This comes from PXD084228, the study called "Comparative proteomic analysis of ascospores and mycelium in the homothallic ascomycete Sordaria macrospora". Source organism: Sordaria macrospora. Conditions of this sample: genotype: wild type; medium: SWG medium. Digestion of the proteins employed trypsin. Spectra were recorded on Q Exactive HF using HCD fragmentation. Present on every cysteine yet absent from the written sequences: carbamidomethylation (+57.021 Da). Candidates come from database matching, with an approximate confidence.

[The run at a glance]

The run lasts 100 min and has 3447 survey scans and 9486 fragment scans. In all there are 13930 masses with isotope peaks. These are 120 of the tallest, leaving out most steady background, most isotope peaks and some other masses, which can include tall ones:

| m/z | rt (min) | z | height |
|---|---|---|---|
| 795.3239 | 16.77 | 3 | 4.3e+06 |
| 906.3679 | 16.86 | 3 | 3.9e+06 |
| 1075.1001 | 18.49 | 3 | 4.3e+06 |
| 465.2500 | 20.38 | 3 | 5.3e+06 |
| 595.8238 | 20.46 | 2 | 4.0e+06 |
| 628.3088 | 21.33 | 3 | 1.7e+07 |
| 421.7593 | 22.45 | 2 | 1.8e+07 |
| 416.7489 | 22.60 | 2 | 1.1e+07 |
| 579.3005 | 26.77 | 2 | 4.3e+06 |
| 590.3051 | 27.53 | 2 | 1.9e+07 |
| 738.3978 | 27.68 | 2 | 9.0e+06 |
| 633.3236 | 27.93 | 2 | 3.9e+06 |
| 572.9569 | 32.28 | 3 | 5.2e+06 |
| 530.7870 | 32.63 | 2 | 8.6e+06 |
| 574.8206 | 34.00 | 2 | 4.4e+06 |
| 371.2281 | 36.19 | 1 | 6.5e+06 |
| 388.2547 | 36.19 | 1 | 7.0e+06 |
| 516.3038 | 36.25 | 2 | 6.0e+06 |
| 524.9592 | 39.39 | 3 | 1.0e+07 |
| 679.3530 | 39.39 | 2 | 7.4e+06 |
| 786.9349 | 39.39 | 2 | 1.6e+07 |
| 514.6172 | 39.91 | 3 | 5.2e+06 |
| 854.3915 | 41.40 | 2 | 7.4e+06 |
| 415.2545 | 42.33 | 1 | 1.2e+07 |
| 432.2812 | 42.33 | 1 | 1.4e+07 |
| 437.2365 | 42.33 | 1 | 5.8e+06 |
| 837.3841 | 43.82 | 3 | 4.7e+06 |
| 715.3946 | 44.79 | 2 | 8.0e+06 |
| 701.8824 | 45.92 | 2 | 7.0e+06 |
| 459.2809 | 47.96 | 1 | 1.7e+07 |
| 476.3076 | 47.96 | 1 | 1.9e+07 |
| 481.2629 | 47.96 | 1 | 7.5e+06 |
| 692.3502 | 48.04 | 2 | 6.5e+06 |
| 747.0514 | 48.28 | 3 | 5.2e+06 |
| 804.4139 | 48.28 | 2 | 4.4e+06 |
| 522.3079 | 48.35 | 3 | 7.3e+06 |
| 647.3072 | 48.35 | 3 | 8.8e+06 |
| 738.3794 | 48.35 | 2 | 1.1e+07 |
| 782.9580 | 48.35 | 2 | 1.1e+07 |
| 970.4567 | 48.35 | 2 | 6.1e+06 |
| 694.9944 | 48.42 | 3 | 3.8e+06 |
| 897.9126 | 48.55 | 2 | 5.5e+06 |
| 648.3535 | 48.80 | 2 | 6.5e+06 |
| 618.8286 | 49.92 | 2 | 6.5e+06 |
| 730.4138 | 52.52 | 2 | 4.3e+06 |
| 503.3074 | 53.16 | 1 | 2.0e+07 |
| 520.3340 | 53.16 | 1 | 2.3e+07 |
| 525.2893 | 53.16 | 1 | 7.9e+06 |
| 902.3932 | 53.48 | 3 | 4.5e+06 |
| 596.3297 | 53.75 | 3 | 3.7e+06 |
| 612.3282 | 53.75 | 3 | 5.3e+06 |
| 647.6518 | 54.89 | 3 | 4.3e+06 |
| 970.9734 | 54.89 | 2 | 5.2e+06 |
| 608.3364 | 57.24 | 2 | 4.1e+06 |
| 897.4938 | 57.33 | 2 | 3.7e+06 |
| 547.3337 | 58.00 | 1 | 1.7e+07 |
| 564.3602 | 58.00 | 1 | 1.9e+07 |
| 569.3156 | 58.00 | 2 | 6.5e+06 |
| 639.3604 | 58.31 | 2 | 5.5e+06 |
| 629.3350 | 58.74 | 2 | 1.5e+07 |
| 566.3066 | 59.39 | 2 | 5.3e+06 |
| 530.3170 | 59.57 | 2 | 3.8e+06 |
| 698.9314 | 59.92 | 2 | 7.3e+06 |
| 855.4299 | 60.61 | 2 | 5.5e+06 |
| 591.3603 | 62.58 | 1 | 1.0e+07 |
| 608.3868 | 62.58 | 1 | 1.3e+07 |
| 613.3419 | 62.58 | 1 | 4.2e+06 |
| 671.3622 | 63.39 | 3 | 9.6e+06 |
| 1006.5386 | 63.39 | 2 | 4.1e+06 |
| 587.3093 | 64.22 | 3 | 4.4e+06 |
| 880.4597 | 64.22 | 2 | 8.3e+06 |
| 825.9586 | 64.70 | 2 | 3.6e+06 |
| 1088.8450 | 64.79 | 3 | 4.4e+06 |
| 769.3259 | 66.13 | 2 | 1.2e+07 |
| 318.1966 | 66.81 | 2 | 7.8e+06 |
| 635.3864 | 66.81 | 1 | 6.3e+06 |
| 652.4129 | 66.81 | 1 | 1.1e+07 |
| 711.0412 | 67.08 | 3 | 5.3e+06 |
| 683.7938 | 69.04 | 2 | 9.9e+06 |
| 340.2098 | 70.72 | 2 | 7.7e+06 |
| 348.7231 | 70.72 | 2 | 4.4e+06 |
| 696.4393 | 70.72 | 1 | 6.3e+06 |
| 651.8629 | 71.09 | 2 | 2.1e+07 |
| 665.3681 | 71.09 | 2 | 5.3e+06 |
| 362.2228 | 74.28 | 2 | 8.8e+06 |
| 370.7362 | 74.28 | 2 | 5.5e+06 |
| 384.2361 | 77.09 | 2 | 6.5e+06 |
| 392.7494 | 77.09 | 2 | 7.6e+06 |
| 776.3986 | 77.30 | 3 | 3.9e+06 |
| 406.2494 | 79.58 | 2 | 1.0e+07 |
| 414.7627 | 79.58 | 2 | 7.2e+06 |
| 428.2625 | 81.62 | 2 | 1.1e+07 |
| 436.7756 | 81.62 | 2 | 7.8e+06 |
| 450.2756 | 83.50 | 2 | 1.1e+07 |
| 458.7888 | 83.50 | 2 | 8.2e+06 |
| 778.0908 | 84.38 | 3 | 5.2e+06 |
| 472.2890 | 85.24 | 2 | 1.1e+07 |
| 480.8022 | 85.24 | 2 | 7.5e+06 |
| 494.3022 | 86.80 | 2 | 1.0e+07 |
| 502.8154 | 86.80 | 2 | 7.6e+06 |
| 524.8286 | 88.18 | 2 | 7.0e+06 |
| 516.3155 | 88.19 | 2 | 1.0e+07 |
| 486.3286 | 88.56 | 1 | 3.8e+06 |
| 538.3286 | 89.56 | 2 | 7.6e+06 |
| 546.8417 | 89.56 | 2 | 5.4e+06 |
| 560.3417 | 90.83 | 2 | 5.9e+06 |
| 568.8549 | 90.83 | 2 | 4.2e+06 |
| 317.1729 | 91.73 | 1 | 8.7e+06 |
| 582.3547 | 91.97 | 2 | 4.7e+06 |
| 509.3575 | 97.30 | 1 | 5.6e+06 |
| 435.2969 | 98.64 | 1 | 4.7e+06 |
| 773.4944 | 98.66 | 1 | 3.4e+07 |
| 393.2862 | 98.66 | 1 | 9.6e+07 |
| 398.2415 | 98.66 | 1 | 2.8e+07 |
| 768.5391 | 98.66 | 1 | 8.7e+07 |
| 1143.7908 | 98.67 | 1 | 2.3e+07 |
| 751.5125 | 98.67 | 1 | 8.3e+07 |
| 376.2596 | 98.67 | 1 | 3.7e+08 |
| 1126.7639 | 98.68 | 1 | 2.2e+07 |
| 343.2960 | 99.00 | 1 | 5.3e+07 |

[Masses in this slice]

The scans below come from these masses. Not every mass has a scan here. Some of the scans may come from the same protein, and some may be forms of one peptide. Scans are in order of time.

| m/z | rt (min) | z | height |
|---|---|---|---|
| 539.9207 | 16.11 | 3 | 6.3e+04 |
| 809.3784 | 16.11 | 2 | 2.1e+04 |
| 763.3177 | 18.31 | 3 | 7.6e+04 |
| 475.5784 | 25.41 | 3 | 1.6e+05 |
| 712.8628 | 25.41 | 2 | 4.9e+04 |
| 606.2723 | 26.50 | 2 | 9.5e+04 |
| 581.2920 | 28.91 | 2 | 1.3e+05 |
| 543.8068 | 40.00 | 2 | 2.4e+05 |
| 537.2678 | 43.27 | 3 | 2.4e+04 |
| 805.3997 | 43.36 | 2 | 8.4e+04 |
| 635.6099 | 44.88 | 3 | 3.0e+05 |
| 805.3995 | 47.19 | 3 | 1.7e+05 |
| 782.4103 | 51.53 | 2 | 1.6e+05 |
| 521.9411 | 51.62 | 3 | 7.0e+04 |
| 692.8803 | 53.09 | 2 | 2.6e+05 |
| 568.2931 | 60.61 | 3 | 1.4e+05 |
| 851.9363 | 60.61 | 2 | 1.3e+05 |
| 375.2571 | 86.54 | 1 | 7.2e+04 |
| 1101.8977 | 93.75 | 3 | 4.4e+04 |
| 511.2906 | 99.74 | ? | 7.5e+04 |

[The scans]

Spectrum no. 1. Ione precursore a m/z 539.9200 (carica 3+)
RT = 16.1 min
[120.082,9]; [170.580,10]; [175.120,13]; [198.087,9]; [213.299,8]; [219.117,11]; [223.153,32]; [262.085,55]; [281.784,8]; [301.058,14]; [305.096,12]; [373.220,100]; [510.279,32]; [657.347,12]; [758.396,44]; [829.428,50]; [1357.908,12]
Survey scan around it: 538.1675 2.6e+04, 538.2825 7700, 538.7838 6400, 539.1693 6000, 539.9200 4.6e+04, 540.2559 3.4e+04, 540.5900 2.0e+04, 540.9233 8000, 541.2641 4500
Likeliest peptide: GGM[Oxidation]VADNQATFHPTR
Confidence in the match: secure
Protein: Rieske domain-containing protein (SMACR_07575, A0A8S8ZZE5)
Fragment annotation:
120.082: Imm-F
175.120: y1
198.087: b3-CH4SO
262.085: b3
373.220: y3
510.279: y4
657.347: y5
758.396: y6
829.428: y7

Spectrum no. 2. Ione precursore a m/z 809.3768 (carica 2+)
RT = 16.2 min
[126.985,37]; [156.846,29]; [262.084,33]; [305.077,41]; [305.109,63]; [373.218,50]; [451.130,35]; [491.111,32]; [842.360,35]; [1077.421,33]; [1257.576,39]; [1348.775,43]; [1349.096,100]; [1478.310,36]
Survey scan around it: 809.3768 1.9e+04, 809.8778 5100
Likeliest peptide: GGM[Oxidation]VADNQATFHPTR
Confidence in the match: uncertain
Protein: Rieske domain-containing protein (SMACR_07575, A0A8S8ZZE5), if the peptide is right
Fragment annotation:
262.084: b3
373.218: y3
842.360: b9-H2O
1257.576: y11

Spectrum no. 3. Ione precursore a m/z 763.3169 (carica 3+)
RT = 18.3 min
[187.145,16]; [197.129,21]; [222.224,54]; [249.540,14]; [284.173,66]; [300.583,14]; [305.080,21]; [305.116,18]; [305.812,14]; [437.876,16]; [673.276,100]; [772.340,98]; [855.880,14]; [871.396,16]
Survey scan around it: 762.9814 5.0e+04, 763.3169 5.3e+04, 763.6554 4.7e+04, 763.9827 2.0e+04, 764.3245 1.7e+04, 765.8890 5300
Likeliest peptide: LTECDEKDDYM[Oxidation]VVGGCDHK isolated at M+1
Confidence in the match: uncertain
Protein: Rieske domain-containing protein (SMACR_07575, A0A8S8ZZE5), if the peptide is right
Fragment annotation:
187.145: a2
197.129: b2-H2O
284.173: y2
673.276: y6
772.340: y7
871.396: y8

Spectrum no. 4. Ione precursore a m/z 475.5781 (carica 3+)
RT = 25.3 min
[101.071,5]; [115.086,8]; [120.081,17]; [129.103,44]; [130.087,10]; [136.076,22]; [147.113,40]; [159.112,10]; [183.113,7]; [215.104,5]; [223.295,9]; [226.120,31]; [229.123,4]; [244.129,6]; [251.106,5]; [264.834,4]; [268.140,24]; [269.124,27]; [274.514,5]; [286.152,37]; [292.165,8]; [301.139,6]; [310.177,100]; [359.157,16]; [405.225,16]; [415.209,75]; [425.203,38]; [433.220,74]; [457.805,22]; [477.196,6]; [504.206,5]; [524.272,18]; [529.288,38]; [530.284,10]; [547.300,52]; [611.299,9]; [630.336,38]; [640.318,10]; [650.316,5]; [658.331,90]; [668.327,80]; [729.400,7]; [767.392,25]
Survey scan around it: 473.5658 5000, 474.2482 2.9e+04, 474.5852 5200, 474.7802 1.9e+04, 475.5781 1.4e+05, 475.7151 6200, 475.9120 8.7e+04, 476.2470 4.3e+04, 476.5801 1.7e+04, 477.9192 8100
Likeliest peptide: ERFPQVGSVDYK
Confidence in the match: secure
Protein: Rieske domain-containing protein (SMACR_07575, A0A8S8ZZE5)
Fragment annotation:
101.071: Imm-Q
120.081: Imm-F
129.103: y1-H2O
130.087: y1-NH3
136.076: Imm-Y
147.113: y1
215.104: VD internal
226.120: PQ internal
244.129: VGS internal
268.140: b2-H2O
269.124: b2-NH3
286.152: b2
292.165: y2-H2O
310.177: y2
359.157: GSVD internal
405.225: a3
415.209: b3-H2O
425.203: y3
433.220: b3
524.272: y4
529.288: RFPQ internal
611.299: y5
630.336: a5
640.318: b5-H2O
650.316: y6-H2O
658.331: b5
668.327: y6
767.392: y7

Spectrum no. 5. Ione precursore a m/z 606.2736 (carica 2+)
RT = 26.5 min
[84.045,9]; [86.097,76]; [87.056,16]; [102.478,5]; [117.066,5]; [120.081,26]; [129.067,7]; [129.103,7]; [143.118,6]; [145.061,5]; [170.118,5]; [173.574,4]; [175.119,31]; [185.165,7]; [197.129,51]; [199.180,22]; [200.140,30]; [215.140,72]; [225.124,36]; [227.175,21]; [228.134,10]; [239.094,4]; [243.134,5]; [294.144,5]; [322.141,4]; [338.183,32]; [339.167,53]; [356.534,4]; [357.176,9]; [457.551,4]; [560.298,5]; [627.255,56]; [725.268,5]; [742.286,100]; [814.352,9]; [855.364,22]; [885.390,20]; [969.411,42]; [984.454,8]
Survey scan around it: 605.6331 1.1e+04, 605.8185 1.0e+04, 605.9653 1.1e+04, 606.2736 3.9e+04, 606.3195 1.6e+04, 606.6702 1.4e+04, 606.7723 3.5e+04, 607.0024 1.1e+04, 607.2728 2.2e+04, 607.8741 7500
Likeliest peptide: ELNIDCEYR
Confidence in the match: secure
Protein: Rieske domain-containing protein (SMACR_07575, A0A8S8ZZE5)
Fragment annotation:
84.045: Imm-E-H2O
86.097: Imm-L/I
87.056: Imm-N
175.119: y1
200.140: LN-CO internal
215.140: a2
225.124: b2-H2O
228.134: LN internal
243.134: b2
338.183: y2
339.167: b3-H2O
357.176: b3
627.255: y4
742.286: y5
855.364: y6
969.411: y7

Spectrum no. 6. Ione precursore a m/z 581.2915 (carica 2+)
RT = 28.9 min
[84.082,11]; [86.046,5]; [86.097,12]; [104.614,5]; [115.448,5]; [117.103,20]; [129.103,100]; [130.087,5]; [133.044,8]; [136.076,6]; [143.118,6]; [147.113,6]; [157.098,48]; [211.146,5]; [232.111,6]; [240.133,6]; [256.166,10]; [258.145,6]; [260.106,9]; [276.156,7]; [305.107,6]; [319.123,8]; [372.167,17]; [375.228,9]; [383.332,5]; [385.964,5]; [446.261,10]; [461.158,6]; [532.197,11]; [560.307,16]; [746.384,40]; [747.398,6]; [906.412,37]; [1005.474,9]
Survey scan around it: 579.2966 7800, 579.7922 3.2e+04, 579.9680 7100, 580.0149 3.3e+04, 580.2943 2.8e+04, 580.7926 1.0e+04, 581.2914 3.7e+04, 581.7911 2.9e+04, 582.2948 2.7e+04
Likeliest peptide: GVVCWNAVEK
Confidence in the match: secure
Protein: Rieske domain-containing protein (SMACR_07575, A0A8S8ZZE5)
Fragment annotation:
84.082: Imm-K-NH3
129.103: a2
130.087: y1-NH3
133.044: Imm-C(cam)
147.113: y1
157.098: b2
232.111: VC-CO internal
256.166: b3
258.145: y2-H2O
260.106: VC internal
276.156: y2
372.167: WNA internal
375.228: y3
446.261: y4
461.158: CWN internal
532.197: CWNA internal
560.307: y5
746.384: y6
906.412: y7
1005.474: y8

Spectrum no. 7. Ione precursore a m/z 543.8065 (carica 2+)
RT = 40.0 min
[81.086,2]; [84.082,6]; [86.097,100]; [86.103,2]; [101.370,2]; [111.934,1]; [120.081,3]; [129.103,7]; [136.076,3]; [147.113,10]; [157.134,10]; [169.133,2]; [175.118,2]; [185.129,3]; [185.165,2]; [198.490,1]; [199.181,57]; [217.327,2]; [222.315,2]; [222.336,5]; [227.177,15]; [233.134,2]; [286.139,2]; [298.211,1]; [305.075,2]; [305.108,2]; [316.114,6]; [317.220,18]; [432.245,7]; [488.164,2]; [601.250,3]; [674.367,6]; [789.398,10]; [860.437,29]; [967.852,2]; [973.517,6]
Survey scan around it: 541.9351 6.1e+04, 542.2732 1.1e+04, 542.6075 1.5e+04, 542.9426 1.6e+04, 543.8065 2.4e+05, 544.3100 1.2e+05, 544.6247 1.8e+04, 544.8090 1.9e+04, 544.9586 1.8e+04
Likeliest peptide: LLADEIDGIK
Confidence in the match: secure
Protein: Rieske domain-containing protein (SMACR_07575, A0A8S8ZZE5)
Fragment annotation:
84.082: Imm-K-NH3
86.097: Imm-L/I
129.103: y1-H2O
147.113: y1
157.134: LA-CO internal
185.129: LA internal
199.181: a2
227.177: b2
286.139: IDG internal
298.211: b3
316.114: ADE internal
317.220: y3
432.245: y4
674.367: y6
789.398: y7
860.437: y8
973.517: y9

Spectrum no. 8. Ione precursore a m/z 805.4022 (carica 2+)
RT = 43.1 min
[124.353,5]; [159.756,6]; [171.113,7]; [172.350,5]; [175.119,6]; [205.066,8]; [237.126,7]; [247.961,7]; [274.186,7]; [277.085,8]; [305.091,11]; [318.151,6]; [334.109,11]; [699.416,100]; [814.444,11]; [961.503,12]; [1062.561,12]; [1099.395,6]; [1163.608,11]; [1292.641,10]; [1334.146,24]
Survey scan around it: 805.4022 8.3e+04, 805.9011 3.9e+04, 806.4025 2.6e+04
Likeliest peptide: IGM[Oxidation]ETTFDPNLTVR
Confidence in the match: secure
Protein: Rieske domain-containing protein (SMACR_07575, A0A8S8ZZE5)
Fragment annotation:
171.113: b2
175.119: y1
205.066: GM[Oxidation] internal
274.186: y2
277.085: M[Oxidation]E internal
318.151: b3
334.109: GM[Oxidation]E internal
699.416: y6
814.444: y7
961.503: y8
1062.561: y9
1163.608: y10
1292.641: y11

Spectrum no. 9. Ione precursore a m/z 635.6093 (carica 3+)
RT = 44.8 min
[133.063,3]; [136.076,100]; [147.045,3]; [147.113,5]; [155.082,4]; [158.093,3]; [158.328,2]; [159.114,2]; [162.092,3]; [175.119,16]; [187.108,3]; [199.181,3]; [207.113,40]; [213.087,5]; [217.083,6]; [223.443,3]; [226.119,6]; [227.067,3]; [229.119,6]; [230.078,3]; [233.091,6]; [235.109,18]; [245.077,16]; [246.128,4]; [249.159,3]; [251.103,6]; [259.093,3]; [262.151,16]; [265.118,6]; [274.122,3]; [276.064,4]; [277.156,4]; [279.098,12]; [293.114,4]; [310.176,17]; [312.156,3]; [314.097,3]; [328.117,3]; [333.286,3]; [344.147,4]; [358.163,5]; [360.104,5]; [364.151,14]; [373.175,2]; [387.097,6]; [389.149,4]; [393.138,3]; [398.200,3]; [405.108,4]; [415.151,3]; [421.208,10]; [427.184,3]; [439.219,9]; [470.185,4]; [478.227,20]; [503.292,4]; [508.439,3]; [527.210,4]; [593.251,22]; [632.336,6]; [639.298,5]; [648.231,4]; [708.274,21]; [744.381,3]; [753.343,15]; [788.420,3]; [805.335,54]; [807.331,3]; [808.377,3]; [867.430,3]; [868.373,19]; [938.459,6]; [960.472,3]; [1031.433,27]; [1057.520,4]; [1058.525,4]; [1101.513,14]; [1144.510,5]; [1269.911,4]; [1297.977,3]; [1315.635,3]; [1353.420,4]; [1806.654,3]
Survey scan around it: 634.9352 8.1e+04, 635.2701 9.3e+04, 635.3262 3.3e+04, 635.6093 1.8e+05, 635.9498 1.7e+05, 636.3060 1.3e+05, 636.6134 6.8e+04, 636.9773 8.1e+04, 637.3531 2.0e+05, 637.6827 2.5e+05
Likeliest peptide: GSVEDCLLYDNAEEYK
Confidence in the match: probable
Protein: Rieske domain-containing protein (SMACR_07575, A0A8S8ZZE5)
Fragment annotation:
136.076: Imm-Y
147.113: y1
226.119: b3-H2O
310.176: y2
344.147: VED internal
373.175: b4
387.097: EDC-H2O internal
389.149: DCL internal
393.138: YDN internal
405.108: EDC internal
421.208: y3-H2O
439.219: y3
470.185: b5-H2O
639.298: y5
648.231: b6
753.343: y6
868.373: y7
1031.433: y8
1144.510: y9

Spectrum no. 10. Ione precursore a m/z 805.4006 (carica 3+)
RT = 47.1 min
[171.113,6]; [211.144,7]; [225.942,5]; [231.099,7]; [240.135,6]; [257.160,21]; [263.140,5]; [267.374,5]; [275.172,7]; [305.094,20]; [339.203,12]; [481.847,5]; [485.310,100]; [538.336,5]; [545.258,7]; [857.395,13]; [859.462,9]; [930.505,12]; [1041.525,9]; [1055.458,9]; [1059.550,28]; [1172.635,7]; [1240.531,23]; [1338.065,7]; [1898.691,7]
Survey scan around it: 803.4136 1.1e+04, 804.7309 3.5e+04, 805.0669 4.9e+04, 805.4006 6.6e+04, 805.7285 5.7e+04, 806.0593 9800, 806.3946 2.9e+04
Likeliest peptide: TEN[Deamidated]GHTITAENAIEATCIPLQK isolated at M+2
Confidence in the match: probable
Protein: Rieske domain-containing protein (SMACR_07575, A0A8S8ZZE5)
Fragment annotation:
211.144: IP internal
231.099: b2
257.160: y2-H2O
275.172: y2
339.203: PLQ internal
485.310: y4
859.462: y7
930.505: y8
1041.525: y9-H2O
1055.458: b10
1059.550: y9
1172.635: y10
1240.531: b12

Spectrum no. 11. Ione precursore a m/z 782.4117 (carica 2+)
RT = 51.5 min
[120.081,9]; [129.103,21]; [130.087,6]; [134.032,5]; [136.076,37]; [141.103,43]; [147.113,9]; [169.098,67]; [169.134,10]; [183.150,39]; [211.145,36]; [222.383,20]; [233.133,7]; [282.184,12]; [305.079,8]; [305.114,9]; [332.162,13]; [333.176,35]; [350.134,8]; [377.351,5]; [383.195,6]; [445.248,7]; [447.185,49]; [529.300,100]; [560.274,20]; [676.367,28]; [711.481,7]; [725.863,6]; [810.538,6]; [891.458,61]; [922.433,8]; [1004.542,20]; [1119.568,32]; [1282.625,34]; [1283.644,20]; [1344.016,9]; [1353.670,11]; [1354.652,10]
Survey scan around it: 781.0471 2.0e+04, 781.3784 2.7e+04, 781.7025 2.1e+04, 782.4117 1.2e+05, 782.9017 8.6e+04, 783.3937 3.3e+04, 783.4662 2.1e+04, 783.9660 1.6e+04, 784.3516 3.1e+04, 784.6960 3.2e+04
Likeliest peptide: LPAYDISQFPVGEK
Confidence in the match: secure
Protein: Rieske domain-containing protein (SMACR_07575, A0A8S8ZZE5)
Fragment annotation:
120.081: Imm-F
129.103: y1-H2O
130.087: y1-NH3
136.076: Imm-Y
141.103: PA-CO internal
147.113: y1
169.098: PA internal
183.150: a2
211.145: b2
282.184: b3
332.162: PAY internal
333.176: y3
350.134: AYD internal
383.195: PVGE internal
445.248: b4
447.185: PAYD internal
529.300: y5
560.274: b5
676.367: y6
725.863: y13^2+
891.458: y8
1004.542: y9
1119.568: y10
1282.625: y11
1353.670: y12

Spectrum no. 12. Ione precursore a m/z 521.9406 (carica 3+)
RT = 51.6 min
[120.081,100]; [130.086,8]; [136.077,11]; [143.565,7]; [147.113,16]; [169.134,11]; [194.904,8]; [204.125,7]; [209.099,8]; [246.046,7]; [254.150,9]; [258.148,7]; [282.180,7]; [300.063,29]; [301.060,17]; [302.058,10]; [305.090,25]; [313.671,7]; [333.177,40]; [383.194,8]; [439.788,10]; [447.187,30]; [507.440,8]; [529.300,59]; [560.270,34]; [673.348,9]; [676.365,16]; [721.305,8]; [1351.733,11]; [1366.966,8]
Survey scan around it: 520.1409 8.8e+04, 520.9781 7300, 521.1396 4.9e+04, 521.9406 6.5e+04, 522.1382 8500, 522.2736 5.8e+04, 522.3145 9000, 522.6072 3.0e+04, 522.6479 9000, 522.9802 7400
The same neutral mass as scan 11, in a different charge state and at about the same time. The peaks in common include that scan's b3, b5, y1, y3, y5 and y6.
Likeliest peptide: LPAYDISQFPVGEK
Confidence in the match: secure
Protein: Rieske domain-containing protein (SMACR_07575, A0A8S8ZZE5)
Fragment annotation:
120.081: Imm-F
130.086: y1-NH3
136.077: Imm-Y
147.113: y1
254.150: PVG internal
258.148: y2-H2O
282.180: b3
333.177: y3
383.194: PVGE internal
447.187: PAYD internal
529.300: y5
560.270: b5
673.348: b6
676.365: y6

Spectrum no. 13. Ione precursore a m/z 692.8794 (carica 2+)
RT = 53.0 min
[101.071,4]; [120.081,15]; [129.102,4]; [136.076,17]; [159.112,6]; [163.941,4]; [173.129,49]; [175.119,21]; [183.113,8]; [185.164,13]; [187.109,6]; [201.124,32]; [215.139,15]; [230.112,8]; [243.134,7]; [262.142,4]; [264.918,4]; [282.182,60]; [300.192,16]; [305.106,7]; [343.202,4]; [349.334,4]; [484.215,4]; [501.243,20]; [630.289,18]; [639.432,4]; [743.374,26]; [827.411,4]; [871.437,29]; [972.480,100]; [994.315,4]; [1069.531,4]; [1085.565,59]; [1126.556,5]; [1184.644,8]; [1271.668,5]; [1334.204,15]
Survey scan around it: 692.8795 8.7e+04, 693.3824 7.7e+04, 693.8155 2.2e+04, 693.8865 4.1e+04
Likeliest peptide: LSVITQLEYYR
Confidence in the match: secure
Protein: Rieske domain-containing protein (SMACR_07575, A0A8S8ZZE5)
Fragment annotation:
101.071: Imm-Q
136.076: Imm-Y
159.112: SV-CO internal
173.129: a2
175.119: y1
183.113: b2-H2O
187.109: SV internal
201.124: b2
215.139: IT internal
230.112: TQ internal
243.134: LE internal
282.182: b3-H2O
300.192: b3
484.215: y3-NH3
501.243: y3
630.289: y4
743.374: y5
871.437: y6
972.480: y7
1085.565: y8
1184.644: y9
1271.668: y10

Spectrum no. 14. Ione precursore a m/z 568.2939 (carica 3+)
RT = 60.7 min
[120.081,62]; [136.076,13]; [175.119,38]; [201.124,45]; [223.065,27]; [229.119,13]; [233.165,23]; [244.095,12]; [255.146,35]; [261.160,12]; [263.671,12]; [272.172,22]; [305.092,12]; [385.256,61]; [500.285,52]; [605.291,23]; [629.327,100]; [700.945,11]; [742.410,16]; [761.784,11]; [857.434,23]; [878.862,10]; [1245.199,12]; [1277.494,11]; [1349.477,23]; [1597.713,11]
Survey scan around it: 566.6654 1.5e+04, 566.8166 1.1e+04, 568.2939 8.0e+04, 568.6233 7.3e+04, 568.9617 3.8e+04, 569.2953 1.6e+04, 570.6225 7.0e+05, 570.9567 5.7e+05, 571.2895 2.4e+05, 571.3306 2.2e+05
Likeliest peptide: FLQTDIQDIEDLPR
Confidence in the match: secure
Protein: Rieske domain-containing protein (SMACR_07575, A0A8S8ZZE5)
Fragment annotation:
120.081: Imm-F
175.119: y1
201.124: DI-CO internal
229.119: DI internal
233.165: a2
244.095: QD internal
255.146: y2-NH3
261.160: b2
272.172: y2
385.256: y3
500.285: y4
605.291: b5
629.327: y5
742.410: y6
857.434: y7

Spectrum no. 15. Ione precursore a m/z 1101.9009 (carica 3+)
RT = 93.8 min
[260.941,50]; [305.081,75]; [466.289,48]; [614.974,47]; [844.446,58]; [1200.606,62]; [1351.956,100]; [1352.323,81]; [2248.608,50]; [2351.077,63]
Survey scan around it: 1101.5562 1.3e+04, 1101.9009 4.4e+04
Likeliest peptide: GQLPFSQVDNPVM[Oxidation]SVVGFLAGLADPASTAAAAGK isolated at M+1
Confidence in the match: uncertain
Protein: Uncharacterized protein (SMACR_01844, A0A8S9A3L2), if the peptide is right
Fragment annotation:
844.446: y10
1200.606: y14

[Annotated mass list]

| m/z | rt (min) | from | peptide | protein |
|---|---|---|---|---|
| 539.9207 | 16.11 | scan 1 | GGM[Oxidation]VADNQATFHPTR | Rieske domain-containing protein (A0A8S8ZZE5) |
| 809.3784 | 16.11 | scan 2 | GGM[Oxidation]VADNQATFHPTR (uncertain) | Rieske domain-containing protein (A0A8S8ZZE5), if the peptide is right |
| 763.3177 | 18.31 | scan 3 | LTECDEKDDYM[Oxidation]VVGGCDHK isolated at M+1 (uncertain) | Rieske domain-containing protein (A0A8S8ZZE5), if the peptide is right |
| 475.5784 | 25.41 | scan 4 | ERFPQVGSVDYK | Rieske domain-containing protein (A0A8S8ZZE5) |
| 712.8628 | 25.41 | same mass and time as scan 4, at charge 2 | ERFPQVGSVDYK | Rieske domain-containing protein (A0A8S8ZZE5) |
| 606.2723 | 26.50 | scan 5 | ELNIDCEYR | Rieske domain-containing protein (A0A8S8ZZE5) |
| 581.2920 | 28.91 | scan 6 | GVVCWNAVEK | Rieske domain-containing protein (A0A8S8ZZE5) |
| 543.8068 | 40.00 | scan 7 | LLADEIDGIK | Rieske domain-containing protein (A0A8S8ZZE5) |
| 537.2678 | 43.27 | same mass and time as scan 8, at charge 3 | IGM[Oxidation]ETTFDPNLTVR | Rieske domain-containing protein (A0A8S8ZZE5) |
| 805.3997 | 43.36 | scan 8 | IGM[Oxidation]ETTFDPNLTVR | Rieske domain-containing protein (A0A8S8ZZE5) |
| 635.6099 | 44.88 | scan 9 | GSVEDCLLYDNAEEYK | Rieske domain-containing protein (A0A8S8ZZE5) |
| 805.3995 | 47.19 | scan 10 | TEN[Deamidated]GHTITAENAIEATCIPLQK isolated at M+2 | Rieske domain-containing protein (A0A8S8ZZE5) |
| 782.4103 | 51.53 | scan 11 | LPAYDISQFPVGEK | Rieske domain-containing protein (A0A8S8ZZE5) |
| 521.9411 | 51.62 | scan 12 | LPAYDISQFPVGEK | Rieske domain-containing protein (A0A8S8ZZE5) |
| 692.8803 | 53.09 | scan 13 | LSVITQLEYYR | Rieske domain-containing protein (A0A8S8ZZE5) |
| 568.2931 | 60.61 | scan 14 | FLQTDIQDIEDLPR | Rieske domain-containing protein (A0A8S8ZZE5) |
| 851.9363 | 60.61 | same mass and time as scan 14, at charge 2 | FLQTDIQDIEDLPR | Rieske domain-containing protein (A0A8S8ZZE5) |
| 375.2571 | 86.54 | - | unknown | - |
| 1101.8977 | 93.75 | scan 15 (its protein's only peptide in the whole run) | GQLPFSQVDNPVM[Oxidation]SVVGFLAGLADPASTAAAAGK isolated at M+1 (uncertain) | Uncharacterized protein (A0A8S9A3L2), if the peptide is right (rests on one peptide) |
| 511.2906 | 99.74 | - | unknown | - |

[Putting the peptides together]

- Scans 1, 4, 5, 6, 7, 8, 9, 10, 11, 12, 13 and 14: 11 peptides of Rieske domain-containing protein (SMACR_07575, A0A8S8ZZE5). These scans cover residues 217-225, 227-240, 259-272, 282-296, 341-373, 384-399, 440-451, 495-504, 540-553 and 590-599 of its 641 residues. Scans 2 and 3 may belong here too.